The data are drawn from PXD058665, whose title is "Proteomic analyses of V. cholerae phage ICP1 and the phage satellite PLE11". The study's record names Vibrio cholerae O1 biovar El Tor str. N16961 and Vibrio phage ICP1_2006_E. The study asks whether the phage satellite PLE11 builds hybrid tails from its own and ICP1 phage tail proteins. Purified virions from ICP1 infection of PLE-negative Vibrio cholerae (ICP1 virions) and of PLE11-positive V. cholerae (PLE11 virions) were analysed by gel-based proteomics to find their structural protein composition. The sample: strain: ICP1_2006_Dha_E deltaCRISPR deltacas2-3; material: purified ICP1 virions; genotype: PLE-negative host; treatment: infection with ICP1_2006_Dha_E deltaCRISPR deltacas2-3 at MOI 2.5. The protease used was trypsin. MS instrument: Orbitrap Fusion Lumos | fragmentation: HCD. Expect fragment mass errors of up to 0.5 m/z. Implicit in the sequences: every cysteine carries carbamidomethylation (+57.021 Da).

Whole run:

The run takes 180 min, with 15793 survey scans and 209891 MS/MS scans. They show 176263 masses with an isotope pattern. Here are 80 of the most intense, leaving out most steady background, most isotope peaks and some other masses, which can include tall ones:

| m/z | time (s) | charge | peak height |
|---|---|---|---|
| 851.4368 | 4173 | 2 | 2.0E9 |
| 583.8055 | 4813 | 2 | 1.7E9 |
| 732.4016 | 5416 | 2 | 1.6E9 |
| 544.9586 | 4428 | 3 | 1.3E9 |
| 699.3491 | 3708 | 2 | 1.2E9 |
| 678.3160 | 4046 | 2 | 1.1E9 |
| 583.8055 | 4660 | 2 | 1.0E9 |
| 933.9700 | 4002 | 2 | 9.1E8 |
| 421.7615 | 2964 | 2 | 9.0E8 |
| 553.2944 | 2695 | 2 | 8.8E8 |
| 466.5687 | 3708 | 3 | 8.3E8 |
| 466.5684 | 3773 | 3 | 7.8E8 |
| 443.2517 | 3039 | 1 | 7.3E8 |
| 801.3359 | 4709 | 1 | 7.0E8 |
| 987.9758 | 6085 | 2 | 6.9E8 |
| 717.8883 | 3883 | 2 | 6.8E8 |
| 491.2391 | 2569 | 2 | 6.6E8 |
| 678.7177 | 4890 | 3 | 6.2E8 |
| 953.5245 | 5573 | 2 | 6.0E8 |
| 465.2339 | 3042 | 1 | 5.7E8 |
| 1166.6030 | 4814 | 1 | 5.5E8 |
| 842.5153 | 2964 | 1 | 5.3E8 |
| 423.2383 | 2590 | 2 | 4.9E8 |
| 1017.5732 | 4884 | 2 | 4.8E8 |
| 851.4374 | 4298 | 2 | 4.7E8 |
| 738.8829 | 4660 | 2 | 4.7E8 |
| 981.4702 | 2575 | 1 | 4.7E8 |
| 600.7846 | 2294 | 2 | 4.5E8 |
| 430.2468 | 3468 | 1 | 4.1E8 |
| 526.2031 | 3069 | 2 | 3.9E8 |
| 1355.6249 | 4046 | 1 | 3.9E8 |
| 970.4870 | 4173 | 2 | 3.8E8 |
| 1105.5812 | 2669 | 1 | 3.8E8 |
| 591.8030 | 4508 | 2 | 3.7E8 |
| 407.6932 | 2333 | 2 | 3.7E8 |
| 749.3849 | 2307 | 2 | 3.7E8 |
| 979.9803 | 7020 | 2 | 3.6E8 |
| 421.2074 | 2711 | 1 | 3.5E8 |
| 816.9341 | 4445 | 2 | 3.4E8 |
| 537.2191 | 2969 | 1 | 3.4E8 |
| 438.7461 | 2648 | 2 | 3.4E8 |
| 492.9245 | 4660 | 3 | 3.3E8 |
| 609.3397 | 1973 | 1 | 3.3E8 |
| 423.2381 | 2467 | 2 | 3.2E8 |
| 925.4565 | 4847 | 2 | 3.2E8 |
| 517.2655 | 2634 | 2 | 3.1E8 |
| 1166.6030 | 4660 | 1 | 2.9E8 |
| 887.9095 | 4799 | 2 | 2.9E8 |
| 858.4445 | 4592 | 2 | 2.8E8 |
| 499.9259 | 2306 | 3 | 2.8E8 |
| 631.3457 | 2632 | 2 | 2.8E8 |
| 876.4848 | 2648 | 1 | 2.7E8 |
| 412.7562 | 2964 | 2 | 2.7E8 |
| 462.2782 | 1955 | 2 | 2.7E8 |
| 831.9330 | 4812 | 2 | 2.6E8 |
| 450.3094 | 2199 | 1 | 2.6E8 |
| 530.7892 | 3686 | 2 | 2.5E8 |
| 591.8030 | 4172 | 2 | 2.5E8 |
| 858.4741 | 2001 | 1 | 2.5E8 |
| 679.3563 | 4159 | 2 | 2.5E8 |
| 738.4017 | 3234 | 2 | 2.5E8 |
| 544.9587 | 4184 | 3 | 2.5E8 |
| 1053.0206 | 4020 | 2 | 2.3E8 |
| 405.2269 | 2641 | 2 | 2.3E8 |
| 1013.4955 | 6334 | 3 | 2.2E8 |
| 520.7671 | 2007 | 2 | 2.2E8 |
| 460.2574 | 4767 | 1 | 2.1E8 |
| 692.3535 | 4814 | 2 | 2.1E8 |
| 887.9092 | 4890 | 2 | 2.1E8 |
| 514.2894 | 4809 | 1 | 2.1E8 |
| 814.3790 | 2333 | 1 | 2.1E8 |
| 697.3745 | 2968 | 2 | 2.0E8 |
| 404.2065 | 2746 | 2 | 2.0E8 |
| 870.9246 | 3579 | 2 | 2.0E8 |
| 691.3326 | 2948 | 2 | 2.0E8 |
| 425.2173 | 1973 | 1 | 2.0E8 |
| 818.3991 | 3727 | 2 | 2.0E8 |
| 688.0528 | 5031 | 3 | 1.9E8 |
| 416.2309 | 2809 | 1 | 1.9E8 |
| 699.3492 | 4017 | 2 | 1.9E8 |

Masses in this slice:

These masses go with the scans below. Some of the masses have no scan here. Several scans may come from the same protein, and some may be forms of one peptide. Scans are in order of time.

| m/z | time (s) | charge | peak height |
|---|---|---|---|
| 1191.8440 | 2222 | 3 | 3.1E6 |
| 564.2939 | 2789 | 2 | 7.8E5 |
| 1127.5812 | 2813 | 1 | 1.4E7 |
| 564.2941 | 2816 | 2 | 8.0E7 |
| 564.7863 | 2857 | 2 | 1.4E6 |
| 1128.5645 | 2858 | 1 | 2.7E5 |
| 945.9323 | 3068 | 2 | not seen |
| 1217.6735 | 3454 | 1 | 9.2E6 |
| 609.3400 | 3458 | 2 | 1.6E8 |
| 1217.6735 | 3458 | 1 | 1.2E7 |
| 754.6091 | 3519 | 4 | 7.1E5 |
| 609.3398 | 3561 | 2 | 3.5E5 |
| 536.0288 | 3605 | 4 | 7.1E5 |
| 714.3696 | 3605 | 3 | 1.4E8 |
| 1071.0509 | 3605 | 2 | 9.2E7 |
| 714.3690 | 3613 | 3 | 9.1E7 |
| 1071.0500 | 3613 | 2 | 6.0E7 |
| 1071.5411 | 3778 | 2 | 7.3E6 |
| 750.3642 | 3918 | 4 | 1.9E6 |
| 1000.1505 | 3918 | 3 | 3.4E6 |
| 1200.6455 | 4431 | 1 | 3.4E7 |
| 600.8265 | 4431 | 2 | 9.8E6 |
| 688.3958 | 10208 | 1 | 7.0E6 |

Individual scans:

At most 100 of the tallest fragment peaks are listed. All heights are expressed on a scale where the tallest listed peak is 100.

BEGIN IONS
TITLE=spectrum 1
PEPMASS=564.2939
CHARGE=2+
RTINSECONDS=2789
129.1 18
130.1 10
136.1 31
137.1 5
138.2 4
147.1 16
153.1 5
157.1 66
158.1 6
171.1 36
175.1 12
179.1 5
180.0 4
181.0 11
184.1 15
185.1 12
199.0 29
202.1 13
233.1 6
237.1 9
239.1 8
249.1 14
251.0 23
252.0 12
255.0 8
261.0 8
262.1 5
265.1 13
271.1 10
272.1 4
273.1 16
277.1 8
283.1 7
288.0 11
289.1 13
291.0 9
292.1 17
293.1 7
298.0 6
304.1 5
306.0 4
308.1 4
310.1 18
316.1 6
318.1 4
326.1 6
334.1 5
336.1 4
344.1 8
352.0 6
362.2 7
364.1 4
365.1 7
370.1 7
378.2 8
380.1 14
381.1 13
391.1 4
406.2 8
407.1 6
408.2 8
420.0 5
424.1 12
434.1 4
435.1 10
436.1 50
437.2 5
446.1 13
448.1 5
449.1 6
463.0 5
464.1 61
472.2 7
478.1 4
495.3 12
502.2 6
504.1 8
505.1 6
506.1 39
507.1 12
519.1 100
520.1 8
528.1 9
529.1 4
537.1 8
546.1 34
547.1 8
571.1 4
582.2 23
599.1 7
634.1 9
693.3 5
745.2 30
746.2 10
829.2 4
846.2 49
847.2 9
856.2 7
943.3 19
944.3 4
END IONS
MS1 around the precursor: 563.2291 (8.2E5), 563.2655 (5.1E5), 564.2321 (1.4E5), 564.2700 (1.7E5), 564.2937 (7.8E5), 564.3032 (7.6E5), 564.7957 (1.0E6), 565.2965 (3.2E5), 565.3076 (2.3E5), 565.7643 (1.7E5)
Interpretation: AIPTYSNAYK [confident, 99%]
Source protein: Conserved structural protein (ORF84, F1D1A6, Vibrio phage ICP1)
Assigned peaks:
- a2, 157.1
- y7, 846.2
- b5, 546.1
- imm(Y), 136.1
- y6, 745.2
- y5, 582.2
- y8, 943.3
- y2, 310.1
- y2-H2O, 292.1
- y1, 147.1
- y3, 381.1
- y4, 495.3
- y6 iso1, 746.2
- y7 iso1, 847.2
- b5-H2O, 528.1
- b5 iso1, 547.1
- b4-H2O, 365.1
- y8 iso1, 944.3
- y4-NH3, 478.1
- y7-NH3, 829.2
- b5-H2O iso1, 529.1

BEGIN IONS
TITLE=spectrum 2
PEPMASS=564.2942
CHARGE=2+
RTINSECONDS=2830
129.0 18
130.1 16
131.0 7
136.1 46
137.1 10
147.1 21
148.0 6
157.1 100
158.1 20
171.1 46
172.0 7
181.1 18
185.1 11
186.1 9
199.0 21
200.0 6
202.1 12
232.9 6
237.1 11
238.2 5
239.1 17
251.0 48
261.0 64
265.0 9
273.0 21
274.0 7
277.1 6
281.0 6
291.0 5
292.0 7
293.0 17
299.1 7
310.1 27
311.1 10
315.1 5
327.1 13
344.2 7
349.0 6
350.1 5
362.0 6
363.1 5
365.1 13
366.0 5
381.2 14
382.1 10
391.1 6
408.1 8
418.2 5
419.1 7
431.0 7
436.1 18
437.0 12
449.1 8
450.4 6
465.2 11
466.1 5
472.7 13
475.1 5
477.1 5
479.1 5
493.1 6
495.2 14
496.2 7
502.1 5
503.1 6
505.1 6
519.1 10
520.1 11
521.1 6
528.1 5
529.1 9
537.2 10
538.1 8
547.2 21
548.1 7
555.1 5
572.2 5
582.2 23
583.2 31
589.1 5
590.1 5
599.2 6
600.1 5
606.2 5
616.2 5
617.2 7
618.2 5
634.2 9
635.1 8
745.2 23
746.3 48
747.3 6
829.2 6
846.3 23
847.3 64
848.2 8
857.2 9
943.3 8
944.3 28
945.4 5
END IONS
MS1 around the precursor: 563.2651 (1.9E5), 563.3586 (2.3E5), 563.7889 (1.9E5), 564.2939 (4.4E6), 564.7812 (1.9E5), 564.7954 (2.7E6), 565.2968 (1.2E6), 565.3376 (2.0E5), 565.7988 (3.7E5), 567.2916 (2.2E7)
The same precursor as scan 1. Shared peaks include scan 1's y1, y2, y3, y4, y5, y6, y7 and y8.
Interpretation: AIPTYSNAYK [confident, 99%]
Source protein: Conserved structural protein (ORF84, F1D1A6, Vibrio phage ICP1)
Assigned peaks:
- a2, 157.1
- imm(Y), 136.1
- y2, 310.1
- y6, 745.2
- y5, 582.2
- y7, 846.3
- y1, 147.1
- y1-H2O, 129.0
- y4, 495.2
- y3, 381.2
- b2, 185.1
- y8, 943.3
- b7, 747.3

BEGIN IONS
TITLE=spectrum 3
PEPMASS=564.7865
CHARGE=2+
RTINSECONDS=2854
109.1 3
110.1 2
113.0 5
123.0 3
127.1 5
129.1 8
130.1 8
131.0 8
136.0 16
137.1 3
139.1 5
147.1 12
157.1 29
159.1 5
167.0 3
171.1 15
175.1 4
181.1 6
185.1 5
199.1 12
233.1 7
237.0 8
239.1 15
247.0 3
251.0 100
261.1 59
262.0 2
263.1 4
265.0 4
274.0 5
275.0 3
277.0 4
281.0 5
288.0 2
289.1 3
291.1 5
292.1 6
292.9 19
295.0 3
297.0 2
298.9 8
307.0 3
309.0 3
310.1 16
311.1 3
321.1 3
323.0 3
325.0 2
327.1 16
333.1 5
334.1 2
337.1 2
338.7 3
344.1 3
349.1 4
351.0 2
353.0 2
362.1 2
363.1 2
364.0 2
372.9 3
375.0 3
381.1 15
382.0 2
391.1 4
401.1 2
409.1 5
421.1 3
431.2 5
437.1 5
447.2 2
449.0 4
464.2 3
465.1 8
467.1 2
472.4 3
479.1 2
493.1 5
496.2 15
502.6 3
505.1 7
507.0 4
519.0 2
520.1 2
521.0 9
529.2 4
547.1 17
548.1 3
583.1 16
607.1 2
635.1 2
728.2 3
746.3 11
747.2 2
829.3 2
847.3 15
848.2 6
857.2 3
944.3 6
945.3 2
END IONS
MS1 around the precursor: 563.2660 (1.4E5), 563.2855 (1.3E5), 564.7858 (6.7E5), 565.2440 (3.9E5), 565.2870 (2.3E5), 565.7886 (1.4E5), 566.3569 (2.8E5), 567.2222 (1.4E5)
Relative to scan 2, the neutral mass is about 0.98 Da heavier. The peaks in common include that scan's b2, y1, y2 and y3.
Interpretation: AIPTYSN(deam)AYK [confident, 98%]
Source protein: Conserved structural protein (ORF84, F1D1A6, Vibrio phage ICP1)
Assigned peaks:
- a2, 157.1
- imm(Y), 136.0
- y2, 310.1
- y5, 583.1
- y7, 847.3
- y3, 381.1
- y4, 496.2
- y1, 147.1
- y6, 746.3
- y1-H2O, 129.1
- y8, 944.3
- y7 iso1, 848.2
- b2, 185.1
- b2-H2O, 167.0
- y6-H2O, 728.2
- y3 iso1, 382.0
- y6 iso1, 747.2
- y8 iso1, 945.3
- y7-H2O, 829.3
- y4-NH3, 479.1

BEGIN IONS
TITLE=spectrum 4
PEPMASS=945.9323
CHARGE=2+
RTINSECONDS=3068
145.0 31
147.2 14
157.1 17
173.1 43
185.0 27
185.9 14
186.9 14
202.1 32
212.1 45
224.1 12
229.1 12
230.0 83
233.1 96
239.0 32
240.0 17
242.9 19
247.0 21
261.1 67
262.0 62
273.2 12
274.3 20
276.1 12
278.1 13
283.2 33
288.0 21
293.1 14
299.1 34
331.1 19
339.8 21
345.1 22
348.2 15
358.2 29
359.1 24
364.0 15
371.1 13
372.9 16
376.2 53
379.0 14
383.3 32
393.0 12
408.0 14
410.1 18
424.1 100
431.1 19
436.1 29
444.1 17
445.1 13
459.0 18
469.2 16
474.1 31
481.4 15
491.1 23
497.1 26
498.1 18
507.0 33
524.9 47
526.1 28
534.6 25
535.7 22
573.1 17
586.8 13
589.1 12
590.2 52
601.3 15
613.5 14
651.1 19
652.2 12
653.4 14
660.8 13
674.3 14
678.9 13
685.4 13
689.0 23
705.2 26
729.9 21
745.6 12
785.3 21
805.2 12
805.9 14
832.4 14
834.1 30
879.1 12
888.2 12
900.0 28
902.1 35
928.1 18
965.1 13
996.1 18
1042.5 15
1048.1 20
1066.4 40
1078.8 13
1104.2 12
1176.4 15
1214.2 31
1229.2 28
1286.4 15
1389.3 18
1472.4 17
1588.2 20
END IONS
Interpretation: TATKPYYTMEDVN(deam)NDK [fairly confident, 95%]
Source protein: Conserved structural protein (ORF84, F1D1A6, Vibrio phage ICP1)
Assigned peaks:
- y3, 376.2
- y5, 590.2
- b2, 173.1
- y9, 1066.4
- a2, 145.0
- y4-NH3 or y8-H2O++, 474.1
- y7, 834.1
- y3-H2O, 358.2
- y6, 705.2
- y4, 491.1
- b3, 274.3
- y5-NH3, 573.1
- y1, 147.2
- y8, 965.1

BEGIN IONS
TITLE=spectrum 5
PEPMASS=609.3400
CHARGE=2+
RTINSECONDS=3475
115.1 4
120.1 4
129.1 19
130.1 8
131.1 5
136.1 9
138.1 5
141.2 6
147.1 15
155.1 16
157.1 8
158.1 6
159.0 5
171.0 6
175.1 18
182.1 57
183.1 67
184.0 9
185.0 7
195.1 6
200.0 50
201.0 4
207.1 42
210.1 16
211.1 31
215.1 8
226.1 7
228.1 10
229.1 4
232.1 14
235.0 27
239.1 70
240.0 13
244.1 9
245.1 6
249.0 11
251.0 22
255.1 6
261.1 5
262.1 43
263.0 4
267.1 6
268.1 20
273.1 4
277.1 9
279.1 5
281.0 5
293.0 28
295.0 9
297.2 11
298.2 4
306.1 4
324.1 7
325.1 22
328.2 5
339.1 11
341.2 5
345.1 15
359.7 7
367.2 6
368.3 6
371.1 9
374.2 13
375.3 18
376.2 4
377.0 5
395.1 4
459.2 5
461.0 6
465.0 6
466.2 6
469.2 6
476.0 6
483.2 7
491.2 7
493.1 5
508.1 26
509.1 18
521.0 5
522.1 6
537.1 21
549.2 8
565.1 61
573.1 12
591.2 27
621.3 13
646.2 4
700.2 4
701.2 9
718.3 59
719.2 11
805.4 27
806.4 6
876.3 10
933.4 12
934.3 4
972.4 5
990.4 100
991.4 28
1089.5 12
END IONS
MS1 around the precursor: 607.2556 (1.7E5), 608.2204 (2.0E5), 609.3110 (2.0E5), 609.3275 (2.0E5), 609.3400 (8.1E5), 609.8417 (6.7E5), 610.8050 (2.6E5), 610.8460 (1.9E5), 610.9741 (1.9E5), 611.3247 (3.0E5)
Interpretation: QVGGASPIYLGR [confident, 99%]
Source protein: Conserved structural protein (ORF84, F1D1A6, Vibrio phage ICP1)
Assigned peaks:
- y10, 990.4
- y6, 718.3
- a2, 200.0
- y10 iso1, 991.4
- y7, 805.4
- y4, 508.1
- b4-NH3, 325.1
- b3-NH3, 268.1
- y1, 175.1
- b2-H2O, 210.1
- y3, 345.1
- y2, 232.1
- y5, 621.3
- y11, 1089.5
- y9, 933.4
- y6 iso1, 719.2
- y8, 876.3
- b2, 228.1
- imm(Y), 136.1
- y6++, 359.7
- y4-NH3, 491.2
- b4-H2O, 324.1
- b3-H2O, 267.1
- y7 iso1, 806.4
- y10-H2O, 972.4
- y9 iso1, 934.3
- b5-H2O, 395.1

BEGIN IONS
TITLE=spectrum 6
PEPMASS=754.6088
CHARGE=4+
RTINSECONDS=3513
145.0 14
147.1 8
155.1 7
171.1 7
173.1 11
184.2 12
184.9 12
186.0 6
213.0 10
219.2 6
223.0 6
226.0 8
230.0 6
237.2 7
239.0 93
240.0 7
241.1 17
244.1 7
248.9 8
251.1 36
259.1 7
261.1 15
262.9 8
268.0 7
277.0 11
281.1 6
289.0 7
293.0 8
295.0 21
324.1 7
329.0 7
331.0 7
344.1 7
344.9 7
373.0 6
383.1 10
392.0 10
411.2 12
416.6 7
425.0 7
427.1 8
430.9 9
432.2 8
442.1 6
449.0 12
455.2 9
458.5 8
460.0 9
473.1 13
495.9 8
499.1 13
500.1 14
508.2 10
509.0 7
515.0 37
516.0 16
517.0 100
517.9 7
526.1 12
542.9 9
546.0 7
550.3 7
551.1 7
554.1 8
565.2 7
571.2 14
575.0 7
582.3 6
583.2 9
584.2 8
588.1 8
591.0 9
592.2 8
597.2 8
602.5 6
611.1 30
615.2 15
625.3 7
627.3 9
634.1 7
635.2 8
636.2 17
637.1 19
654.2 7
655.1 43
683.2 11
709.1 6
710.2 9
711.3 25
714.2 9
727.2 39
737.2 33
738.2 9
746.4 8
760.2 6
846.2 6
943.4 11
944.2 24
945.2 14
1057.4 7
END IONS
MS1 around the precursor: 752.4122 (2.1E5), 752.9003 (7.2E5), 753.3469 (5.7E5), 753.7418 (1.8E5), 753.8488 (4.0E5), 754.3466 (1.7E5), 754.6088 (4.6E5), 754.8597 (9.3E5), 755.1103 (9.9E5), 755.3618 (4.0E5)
Interpretation: no peptide assigned

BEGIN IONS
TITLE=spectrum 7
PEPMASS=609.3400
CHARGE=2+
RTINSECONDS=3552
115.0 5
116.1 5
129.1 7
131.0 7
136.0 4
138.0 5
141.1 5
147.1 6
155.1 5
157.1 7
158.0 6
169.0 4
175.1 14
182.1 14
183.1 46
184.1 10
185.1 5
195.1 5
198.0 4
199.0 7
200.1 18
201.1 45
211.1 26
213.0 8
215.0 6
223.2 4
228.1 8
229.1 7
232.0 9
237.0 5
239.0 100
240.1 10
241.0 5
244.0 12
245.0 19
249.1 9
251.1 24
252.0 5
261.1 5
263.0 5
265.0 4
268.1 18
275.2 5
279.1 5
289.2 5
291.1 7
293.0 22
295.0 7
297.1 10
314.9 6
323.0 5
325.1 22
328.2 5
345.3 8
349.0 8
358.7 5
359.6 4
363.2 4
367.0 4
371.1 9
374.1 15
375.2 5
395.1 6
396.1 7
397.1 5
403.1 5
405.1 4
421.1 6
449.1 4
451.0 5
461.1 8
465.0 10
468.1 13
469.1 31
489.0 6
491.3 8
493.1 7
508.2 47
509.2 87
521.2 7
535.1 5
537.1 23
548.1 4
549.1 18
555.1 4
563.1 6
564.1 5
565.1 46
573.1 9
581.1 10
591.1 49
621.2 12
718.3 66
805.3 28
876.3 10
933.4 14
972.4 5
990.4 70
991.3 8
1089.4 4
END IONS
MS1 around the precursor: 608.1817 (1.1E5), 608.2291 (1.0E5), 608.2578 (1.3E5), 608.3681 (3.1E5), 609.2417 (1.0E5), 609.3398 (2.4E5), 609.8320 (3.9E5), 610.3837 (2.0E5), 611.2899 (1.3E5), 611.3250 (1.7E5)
Same precursor as scan 5. Recurring here: scan 5's y4, y5, y6, y7, y8, y9, y10 and y11.
Interpretation: QVGGASPIYLGR [confident, 99%]
Source protein: Conserved structural protein (ORF84, F1D1A6, Vibrio phage ICP1)
Assigned peaks:
- y10, 990.4
- y6, 718.3
- y4, 508.2
- y7, 805.3
- b2-NH3, 211.1
- b4-NH3, 325.1
- a2, 200.1
- b3-NH3, 268.1
- y1, 175.1
- y9, 933.4
- y5, 621.2
- y8, 876.3
- y2, 232.0
- y3, 345.3
- y10 iso1, 991.3
- b2, 228.1
- b5-NH3, 396.1
- y1-H2O, 157.1
- y2-NH3, 215.0
- b5-H2O, 395.1
- y10-H2O, 972.4
- imm(Y), 136.0
- y11, 1089.4

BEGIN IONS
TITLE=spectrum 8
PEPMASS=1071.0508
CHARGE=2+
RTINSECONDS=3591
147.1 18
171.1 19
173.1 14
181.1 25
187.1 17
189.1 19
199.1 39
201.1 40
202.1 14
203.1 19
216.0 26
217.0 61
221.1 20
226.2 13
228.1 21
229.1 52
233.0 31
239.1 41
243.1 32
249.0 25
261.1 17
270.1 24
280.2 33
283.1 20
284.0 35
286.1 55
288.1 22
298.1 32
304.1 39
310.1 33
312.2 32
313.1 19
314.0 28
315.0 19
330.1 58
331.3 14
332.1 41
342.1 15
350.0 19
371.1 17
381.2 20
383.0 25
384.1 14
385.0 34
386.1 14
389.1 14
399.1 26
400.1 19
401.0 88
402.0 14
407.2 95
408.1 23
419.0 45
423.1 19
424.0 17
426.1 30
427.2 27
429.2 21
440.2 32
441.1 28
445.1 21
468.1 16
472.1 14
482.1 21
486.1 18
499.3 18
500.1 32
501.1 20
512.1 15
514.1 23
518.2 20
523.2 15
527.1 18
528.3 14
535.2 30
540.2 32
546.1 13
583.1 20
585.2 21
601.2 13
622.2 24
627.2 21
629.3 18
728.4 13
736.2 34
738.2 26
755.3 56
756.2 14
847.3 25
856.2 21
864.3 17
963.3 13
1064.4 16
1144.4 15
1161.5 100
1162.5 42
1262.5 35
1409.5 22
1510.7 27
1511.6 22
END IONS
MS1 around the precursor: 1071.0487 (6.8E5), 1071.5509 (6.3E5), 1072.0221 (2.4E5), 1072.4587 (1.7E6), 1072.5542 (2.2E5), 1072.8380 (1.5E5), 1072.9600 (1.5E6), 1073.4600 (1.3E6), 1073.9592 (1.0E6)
Interpretation: IDTDSVTFTPTVQNSKPYK [confident, 99%]
Source protein: Conserved structural protein (ORF84, F1D1A6, Vibrio phage ICP1)
Assigned peaks:
- y10, 1161.5
- y3, 407.2
- b3, 330.1
- b2, 229.1
- y10 iso1, 1162.5
- a2, 201.1
- y11, 1262.5
- y6, 736.2
- y2, 310.1
- b3-H2O, 312.2
- y4, 535.2
- y13, 1510.7
- y7-NH3, 847.3
- y5, 622.2
- y3 iso1, 408.1
- b5-H2O, 514.1
- y12, 1409.5
- y13 iso1, 1511.6
- b4, 445.1
- y1, 147.1
- y7, 864.3
- y9, 1064.4
- y3-H2O, 389.1
- y8, 963.3

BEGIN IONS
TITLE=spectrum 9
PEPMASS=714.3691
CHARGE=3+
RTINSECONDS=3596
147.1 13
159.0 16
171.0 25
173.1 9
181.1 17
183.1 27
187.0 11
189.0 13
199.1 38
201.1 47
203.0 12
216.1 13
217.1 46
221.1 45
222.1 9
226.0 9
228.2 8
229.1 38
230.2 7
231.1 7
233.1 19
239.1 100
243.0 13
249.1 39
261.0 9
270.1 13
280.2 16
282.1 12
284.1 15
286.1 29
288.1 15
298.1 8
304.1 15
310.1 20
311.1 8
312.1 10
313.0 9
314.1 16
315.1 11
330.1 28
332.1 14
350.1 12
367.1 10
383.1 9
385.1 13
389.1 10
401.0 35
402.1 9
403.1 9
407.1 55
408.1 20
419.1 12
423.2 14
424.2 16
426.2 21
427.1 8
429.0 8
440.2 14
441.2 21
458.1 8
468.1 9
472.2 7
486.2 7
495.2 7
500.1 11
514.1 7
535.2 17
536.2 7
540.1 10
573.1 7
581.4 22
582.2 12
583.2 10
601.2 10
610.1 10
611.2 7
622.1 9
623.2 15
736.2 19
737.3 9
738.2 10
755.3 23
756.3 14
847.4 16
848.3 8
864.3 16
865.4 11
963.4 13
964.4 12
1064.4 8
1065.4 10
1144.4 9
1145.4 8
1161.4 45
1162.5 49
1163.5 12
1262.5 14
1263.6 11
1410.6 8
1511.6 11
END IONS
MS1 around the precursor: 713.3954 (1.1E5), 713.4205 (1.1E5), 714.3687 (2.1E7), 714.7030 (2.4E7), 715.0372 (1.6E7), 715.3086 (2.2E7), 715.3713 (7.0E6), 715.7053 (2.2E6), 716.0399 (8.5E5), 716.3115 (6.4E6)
Same neutral mass as scan 8, in a different charge state and at about the same time. The peaks in common include scan 8's y4, y5, y6, y7, y8, y9, y10 and y11.
Interpretation: IDTDSVTFTPTVQNSKPYK [confident, 99%]
Source protein: Conserved structural protein (ORF84, F1D1A6, Vibrio phage ICP1)
Assigned peaks:
- y3, 407.1
- a2, 201.1
- y10, 1161.4
- b2, 229.1
- b3, 330.1
- y10++, 581.4
- y3 iso1, 408.1
- y2, 310.1
- y6, 736.2
- y4, 535.2
- y7-NH3, 847.4
- y7, 864.3
- y11, 1262.5
- y1, 147.1
- y8, 963.4
- y11 iso1, 1263.6
- y7 iso1, 865.4
- y3-H2O, 389.1
- b3-H2O or y5++, 312.1
- y6 iso1, 737.3
- y5, 622.1
- y7-NH3 iso1, 848.3
- y9, 1064.4
- y4 iso1, 536.2
- b5-H2O, 514.1

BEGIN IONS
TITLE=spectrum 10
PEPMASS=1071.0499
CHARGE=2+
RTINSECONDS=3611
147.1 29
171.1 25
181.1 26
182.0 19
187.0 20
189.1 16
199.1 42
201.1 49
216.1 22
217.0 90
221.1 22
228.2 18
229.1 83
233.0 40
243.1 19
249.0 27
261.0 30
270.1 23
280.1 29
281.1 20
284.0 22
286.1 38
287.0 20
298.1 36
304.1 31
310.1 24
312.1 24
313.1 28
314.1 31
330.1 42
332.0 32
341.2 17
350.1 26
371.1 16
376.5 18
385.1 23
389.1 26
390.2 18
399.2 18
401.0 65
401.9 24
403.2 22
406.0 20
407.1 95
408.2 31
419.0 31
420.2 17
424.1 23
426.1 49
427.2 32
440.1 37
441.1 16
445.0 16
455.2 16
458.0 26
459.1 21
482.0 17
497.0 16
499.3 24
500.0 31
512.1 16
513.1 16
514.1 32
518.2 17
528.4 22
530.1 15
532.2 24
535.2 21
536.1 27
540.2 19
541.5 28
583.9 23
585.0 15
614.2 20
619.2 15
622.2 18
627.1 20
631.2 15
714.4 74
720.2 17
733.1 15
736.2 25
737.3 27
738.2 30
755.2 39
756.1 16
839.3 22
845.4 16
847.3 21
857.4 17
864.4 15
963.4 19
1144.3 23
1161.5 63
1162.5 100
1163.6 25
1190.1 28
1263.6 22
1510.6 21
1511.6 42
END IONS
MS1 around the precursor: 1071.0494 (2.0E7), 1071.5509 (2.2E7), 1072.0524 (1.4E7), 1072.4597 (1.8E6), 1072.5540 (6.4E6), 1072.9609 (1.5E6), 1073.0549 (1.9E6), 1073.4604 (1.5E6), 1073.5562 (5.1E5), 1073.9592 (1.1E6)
Same neutral mass as scan 9, at another charge and at about the same time. Shared peaks include scan 9's y2, y3, y4, y5, y6, y7, y8 and y10.
Interpretation: IDTDSVTFTPTVQNSKPYK [confident, 99%]
Source protein: Conserved structural protein (ORF84, F1D1A6, Vibrio phage ICP1)
Assigned peaks:
- y3, 407.1
- b2, 229.1
- y10, 1161.5
- a2, 201.1
- b3, 330.1
- b5-H2O, 514.1
- y3 iso1, 408.2
- y1, 147.1
- y3-H2O, 389.1
- y6, 736.2
- b5, 532.2
- y2, 310.1
- b3-H2O, 312.1
- y4, 535.2
- y7-NH3, 847.3
- y13, 1510.6
- y8, 963.4
- y5, 622.2
- y4-NH3, 518.2
- b4, 445.0
- b6, 631.2
- y7, 864.4

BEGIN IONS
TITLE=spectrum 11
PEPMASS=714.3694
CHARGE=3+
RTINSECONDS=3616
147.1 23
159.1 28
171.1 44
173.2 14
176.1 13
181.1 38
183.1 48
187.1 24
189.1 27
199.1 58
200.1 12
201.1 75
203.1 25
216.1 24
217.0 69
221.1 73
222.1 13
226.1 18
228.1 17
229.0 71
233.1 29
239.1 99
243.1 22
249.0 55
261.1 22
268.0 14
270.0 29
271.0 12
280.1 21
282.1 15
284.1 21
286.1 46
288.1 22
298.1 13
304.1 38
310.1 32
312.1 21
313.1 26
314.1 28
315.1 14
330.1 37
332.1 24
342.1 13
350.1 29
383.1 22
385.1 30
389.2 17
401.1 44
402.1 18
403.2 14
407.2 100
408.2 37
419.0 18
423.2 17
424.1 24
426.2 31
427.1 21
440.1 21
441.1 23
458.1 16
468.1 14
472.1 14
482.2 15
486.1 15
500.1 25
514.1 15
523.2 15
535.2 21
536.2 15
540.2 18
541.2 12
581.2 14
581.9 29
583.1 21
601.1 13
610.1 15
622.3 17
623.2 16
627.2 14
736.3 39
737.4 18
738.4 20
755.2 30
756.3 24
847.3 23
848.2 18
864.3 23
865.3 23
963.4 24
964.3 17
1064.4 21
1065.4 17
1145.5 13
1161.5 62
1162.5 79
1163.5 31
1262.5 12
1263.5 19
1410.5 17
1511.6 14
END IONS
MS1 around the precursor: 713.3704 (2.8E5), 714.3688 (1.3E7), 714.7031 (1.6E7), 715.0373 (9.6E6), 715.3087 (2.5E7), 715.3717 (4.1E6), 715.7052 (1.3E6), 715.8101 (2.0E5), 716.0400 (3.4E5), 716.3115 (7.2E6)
The same neutral mass as scan 8, in a different charge state and at about the same time. Recurring here: scan 8's y4, y5, y6, y7, y8, y9, y10 and y11.
Interpretation: IDTDSVTFTPTVQNSKPYK [confident, 99%]
Source protein: Conserved structural protein (ORF84, F1D1A6, Vibrio phage ICP1)
Assigned peaks:
- y3, 407.2
- a2, 201.1
- b2, 229.0
- y10, 1161.5
- y6, 736.3
- b3, 330.1
- y3 iso1, 408.2
- y2, 310.1
- y8, 963.4
- y1, 147.1
- y7, 864.3
- y4, 535.2
- y9, 1064.4
- y6 iso1, 737.4
- y9 iso1, 1065.4
- y5, 622.3
- y8 iso1, 964.3
- y11, 1262.5

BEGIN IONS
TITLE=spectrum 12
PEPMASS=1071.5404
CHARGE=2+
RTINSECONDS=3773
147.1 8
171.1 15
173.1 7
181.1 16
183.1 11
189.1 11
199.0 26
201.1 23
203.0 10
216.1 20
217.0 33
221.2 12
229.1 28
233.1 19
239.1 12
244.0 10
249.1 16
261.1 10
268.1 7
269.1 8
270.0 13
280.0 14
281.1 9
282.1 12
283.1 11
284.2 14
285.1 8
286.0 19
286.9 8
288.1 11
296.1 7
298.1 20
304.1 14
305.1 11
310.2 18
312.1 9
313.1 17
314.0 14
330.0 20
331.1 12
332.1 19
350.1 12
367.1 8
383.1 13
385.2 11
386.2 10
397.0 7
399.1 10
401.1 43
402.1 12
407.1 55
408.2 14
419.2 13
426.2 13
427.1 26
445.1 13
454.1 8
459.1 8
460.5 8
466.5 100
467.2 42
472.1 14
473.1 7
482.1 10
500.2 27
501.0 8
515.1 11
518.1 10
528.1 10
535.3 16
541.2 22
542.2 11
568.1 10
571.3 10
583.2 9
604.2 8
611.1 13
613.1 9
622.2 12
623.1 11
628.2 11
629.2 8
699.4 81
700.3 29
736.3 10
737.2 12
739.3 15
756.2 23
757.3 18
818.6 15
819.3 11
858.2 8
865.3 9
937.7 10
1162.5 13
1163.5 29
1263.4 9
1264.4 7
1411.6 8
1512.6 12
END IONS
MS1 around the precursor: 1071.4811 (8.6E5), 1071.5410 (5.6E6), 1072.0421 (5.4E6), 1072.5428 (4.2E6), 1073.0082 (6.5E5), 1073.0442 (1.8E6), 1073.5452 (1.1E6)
Against scan 8, the neutral mass is about 0.98 Da heavier. Recurring here: scan 8's b3, b4, y1, y2, y3, y4, y5 and y6.
Interpretation: IDTDSVTFTPTVQ(deam)NSKPYK [tentative, 55%] or IDTDSVTFTPTVQN(deam)SKPYK [tentative, 40%]
The site of the modification is ambiguous.
Source protein: Conserved structural protein (ORF84, F1D1A6, Vibrio phage ICP1)
Assigned peaks under the best match:
- y3, 407.1
- b2, 229.1
- b4-H2O, 427.1
- a2, 201.1
- b3, 330.0
- y2, 310.2
- y4, 535.3
- y3 iso1, 408.2
- y10, 1162.5
- b4, 445.1
- y5, 622.2
- y6, 736.3
- b6-H2O, 613.1
- b3-H2O, 312.1
- y7, 865.3
- y11, 1263.4
- y1, 147.1
- y5-H2O, 604.2
- y11 iso1, 1264.4

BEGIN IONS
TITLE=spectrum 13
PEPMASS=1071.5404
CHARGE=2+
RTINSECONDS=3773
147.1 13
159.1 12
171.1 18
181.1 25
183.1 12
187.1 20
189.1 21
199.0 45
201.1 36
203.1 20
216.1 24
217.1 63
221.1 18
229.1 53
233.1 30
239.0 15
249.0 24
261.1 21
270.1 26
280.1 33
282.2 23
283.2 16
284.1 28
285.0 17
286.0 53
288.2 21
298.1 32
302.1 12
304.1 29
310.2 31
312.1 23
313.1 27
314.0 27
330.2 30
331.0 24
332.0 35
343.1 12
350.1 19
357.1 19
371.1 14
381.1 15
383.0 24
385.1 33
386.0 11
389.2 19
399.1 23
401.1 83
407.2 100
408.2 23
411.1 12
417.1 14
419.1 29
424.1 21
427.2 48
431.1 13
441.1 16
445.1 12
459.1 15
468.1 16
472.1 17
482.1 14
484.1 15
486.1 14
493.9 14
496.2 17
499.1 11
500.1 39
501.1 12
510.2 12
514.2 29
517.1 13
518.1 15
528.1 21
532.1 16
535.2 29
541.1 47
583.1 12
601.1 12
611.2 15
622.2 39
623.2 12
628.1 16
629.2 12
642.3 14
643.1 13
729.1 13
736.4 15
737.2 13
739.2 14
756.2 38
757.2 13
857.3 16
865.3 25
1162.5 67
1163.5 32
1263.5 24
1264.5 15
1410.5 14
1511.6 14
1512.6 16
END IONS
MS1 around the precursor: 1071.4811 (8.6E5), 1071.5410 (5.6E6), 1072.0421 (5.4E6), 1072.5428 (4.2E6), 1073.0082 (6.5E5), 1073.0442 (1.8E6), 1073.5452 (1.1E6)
Relative to scan 8, this peptide measures about 0.98 Da heavier. Recurring here: scan 8's b2, b3, b4, y1, y2, y3, y4 and y5.
Interpretation: IDTDSVTFTPTVQN(deam)SKPYK [tentative, 50%] or IDTDSVTFTPTVQ(deam)NSKPYK [tentative, 45%]
The site of the modification is ambiguous.
Source protein: Conserved structural protein (ORF84, F1D1A6, Vibrio phage ICP1)
Assigned peaks under the best match:
- y3, 407.2
- y10, 1162.5
- b2, 229.1
- b4-H2O, 427.2
- y5, 622.2
- y13++, 756.2
- a2, 201.1
- y10 iso1, 1163.5
- y2, 310.2
- b3, 330.2
- y4, 535.2
- b5-H2O, 514.2
- y7, 865.3
- y11, 1263.5
- y3 iso1, 408.2
- b3-H2O, 312.1
- y3-H2O, 389.2
- b5, 532.1
- y13 iso1, 1512.6
- y11 iso1, 1264.5
- y12, 1410.5
- y13, 1511.6
- a4, 417.1
- y1, 147.1
- b4, 445.1
- a3, 302.1
- y5 iso1, 623.2

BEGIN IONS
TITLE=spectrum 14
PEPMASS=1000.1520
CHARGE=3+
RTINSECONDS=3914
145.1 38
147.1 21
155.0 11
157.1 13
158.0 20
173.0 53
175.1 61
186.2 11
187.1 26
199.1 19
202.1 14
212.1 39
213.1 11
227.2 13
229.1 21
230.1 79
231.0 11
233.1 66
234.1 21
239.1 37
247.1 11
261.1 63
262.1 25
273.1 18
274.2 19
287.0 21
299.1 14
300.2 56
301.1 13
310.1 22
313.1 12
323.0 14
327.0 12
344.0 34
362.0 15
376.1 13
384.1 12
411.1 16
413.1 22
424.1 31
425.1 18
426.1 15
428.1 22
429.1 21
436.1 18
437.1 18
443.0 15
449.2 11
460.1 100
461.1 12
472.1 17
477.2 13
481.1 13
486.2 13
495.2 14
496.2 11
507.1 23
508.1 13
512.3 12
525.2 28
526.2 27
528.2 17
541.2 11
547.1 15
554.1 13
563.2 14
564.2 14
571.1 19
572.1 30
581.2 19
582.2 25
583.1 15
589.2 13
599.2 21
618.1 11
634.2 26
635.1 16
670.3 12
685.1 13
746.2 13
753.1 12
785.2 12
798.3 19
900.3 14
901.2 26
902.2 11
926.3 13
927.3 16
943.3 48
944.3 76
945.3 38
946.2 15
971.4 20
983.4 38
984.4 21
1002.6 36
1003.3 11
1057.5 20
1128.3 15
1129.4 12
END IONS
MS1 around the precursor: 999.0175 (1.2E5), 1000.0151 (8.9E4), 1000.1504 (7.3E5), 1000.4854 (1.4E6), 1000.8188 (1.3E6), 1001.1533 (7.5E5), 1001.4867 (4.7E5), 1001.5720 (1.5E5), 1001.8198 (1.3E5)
Compared with scan 2, this peptide measures about 1870.86 Da heavier. Shared peaks include that scan's y1, y2, y4, y5 and y8.
Interpretation: TATKPYYTMEDVNNDKAIPTYSNAYK [confident, 98%]
Source protein: Conserved structural protein (ORF84, F1D1A6, Vibrio phage ICP1)
Assigned peaks:
- b2, 173.0
- y8, 943.3
- a2, 145.1
- y5, 582.2
- y2, 310.1
- y1, 147.1
- y17++, 971.4
- b9, 1057.5
- b3, 274.2
- y4, 495.2
- b8 or y8-NH3, 926.3
- y4-H2O, 477.2
- b2-H2O, 155.0

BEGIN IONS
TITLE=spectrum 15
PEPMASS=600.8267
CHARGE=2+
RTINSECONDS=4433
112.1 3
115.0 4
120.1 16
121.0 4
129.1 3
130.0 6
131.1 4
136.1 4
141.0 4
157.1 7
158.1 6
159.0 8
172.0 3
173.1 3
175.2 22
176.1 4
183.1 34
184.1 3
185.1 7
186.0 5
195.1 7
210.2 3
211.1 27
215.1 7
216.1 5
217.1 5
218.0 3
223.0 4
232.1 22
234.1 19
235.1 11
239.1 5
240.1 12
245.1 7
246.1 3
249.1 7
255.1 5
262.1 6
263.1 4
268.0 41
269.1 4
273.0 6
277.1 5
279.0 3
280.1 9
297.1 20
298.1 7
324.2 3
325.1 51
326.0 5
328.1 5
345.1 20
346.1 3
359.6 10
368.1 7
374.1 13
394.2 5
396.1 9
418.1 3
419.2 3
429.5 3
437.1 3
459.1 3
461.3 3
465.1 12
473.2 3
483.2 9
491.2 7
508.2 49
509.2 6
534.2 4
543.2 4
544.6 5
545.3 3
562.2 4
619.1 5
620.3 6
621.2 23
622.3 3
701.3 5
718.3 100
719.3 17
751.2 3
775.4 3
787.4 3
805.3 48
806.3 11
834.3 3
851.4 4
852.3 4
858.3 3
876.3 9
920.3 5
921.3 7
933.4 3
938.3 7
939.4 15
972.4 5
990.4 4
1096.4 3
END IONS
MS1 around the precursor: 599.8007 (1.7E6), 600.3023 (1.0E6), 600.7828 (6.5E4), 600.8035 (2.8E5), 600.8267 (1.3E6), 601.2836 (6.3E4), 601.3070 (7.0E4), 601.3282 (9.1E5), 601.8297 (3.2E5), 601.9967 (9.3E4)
Relative to scan 5, the neutral mass is about 17.03 Da lighter. Recurring here: scan 5's y4, y5, y6, y6++, y7, y8, y9 and y10. Shifted by that mass: that scan's b2 to 211.1.
Interpretation: (pyro)-QVGGASPIYLGR [confident, 99%]
Source protein: Conserved structural protein (ORF84, F1D1A6, Vibrio phage ICP1)
Assigned peaks:
- y6, 718.3
- b4, 325.1
- y4, 508.2
- y7, 805.3
- b3, 268.0
- a2, 183.1
- b2, 211.1
- y5, 621.2
- y1, 175.2
- y2, 232.1
- y3, 345.1
- a4, 297.1
- y6 iso1, 719.3
- a3, 240.1
- b6-H2O, 465.1
- y7 iso1, 806.3
- y6++, 359.6
- b6, 483.2
- y8, 876.3
- b5, 396.1
- y4-NH3, 491.2
- y2-NH3, 215.1
- a5, 368.1
- y4 iso1, 509.2
- y10-H2O, 972.4
- y6-NH3, 701.3
- imm(Y), 136.1
- b7-H2O, 562.2
- y10, 990.4
- y7-H2O, 787.4
- y5 iso1, 622.3
- y8-H2O, 858.3
- y9, 933.4

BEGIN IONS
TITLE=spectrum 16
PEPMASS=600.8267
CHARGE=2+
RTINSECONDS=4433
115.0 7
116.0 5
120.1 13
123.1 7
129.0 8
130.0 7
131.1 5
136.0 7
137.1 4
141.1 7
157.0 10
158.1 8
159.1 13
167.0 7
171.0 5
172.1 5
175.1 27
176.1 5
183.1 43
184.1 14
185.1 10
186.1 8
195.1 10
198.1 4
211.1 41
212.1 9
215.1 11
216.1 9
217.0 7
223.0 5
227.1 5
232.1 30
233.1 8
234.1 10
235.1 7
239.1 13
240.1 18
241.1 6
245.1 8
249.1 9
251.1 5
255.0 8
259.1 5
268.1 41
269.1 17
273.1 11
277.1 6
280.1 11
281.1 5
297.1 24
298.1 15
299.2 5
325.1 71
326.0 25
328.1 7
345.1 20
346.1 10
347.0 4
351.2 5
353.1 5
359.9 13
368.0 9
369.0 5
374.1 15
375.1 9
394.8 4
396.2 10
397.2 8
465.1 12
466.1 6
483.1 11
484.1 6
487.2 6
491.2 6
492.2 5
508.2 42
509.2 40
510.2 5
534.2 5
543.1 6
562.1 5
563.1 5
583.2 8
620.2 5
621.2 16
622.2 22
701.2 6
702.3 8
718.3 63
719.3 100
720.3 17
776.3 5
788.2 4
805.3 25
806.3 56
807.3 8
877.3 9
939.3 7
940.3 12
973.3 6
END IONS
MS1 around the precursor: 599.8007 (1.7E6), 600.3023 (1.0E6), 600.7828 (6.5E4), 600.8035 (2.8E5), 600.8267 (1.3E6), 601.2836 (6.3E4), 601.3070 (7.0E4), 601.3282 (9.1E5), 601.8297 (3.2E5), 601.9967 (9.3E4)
The same precursor as scan 15 and at about the same time. The peaks in common include that scan's y1, y2, y3, y4, y5, y6, y6++ and y7.
Interpretation: (pyro)-QVGGASPIYLGR [confident, 99%]
Source protein: Conserved structural protein (ORF84, F1D1A6, Vibrio phage ICP1)
Assigned peaks:
- b4, 325.1
- y6, 718.3
- a2, 183.1
- y4, 508.2
- b2, 211.1
- b3, 268.1
- y2, 232.1
- y1, 175.1
- y7, 805.3
- a4, 297.1
- y3, 345.1
- a3, 240.1
- y5, 621.2
- y6++, 359.9
- b6-H2O, 465.1
- b6, 483.1
- y2-NH3, 215.1
- b5, 396.2
- y1-H2O, 157.0
- a5, 368.0
- imm(Y), 136.0
- y3-NH3, 328.1
- y4-NH3, 491.2
- b7-NH3, 563.1
- b3-NH3, 251.1

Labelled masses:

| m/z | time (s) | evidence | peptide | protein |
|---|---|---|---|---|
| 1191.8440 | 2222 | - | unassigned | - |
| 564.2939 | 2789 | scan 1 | AIPTYSNAYK | ORF84 |
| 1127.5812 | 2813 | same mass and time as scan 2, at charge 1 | AIPTYSNAYK | ORF84 |
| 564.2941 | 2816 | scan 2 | AIPTYSNAYK | ORF84 |
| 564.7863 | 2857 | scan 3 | AIPTYSN(deam)AYK | ORF84 |
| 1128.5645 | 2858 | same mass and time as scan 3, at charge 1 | AIPTYSN(deam)AYK | ORF84 |
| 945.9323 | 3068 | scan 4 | TATKPYYTMEDVN(deam)NDK | ORF84 |
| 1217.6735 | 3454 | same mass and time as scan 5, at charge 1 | QVGGASPIYLGR | ORF84 |
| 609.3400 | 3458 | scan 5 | QVGGASPIYLGR | ORF84 |
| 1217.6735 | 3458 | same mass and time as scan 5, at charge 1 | QVGGASPIYLGR | ORF84 |
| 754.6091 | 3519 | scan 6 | unassigned | - |
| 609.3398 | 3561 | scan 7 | QVGGASPIYLGR | ORF84 |
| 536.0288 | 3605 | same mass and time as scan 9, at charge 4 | IDTDSVTFTPTVQNSKPYK | ORF84 |
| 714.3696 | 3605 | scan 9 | IDTDSVTFTPTVQNSKPYK | ORF84 |
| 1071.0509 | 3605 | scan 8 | IDTDSVTFTPTVQNSKPYK | ORF84 |
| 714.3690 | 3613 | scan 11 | IDTDSVTFTPTVQNSKPYK | ORF84 |
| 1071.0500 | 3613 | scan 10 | IDTDSVTFTPTVQNSKPYK | ORF84 |
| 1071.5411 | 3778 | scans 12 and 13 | IDTDSVTFTPTVQ(deam)NSKPYK (site uncertain) | ORF84 |
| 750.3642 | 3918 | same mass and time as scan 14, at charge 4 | TATKPYYTMEDVNNDKAIPTYSNAYK | ORF84 |
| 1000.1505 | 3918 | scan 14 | TATKPYYTMEDVNNDKAIPTYSNAYK | ORF84 |
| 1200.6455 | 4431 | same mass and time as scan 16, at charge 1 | (pyro)-QVGGASPIYLGR | ORF84 |
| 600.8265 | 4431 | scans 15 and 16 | (pyro)-QVGGASPIYLGR | ORF84 |
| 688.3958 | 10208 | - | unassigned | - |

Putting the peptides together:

- Scans 1, 2, 3, 4, 5, 7, 8, 9, 10, 11, 12, 13, 14, 15 and 16: 5 peptides of Conserved structural protein (ORF84, F1D1A6, Vibrio phage ICP1). These scans cover residues 37-62 and 70-100 of its 463 residues.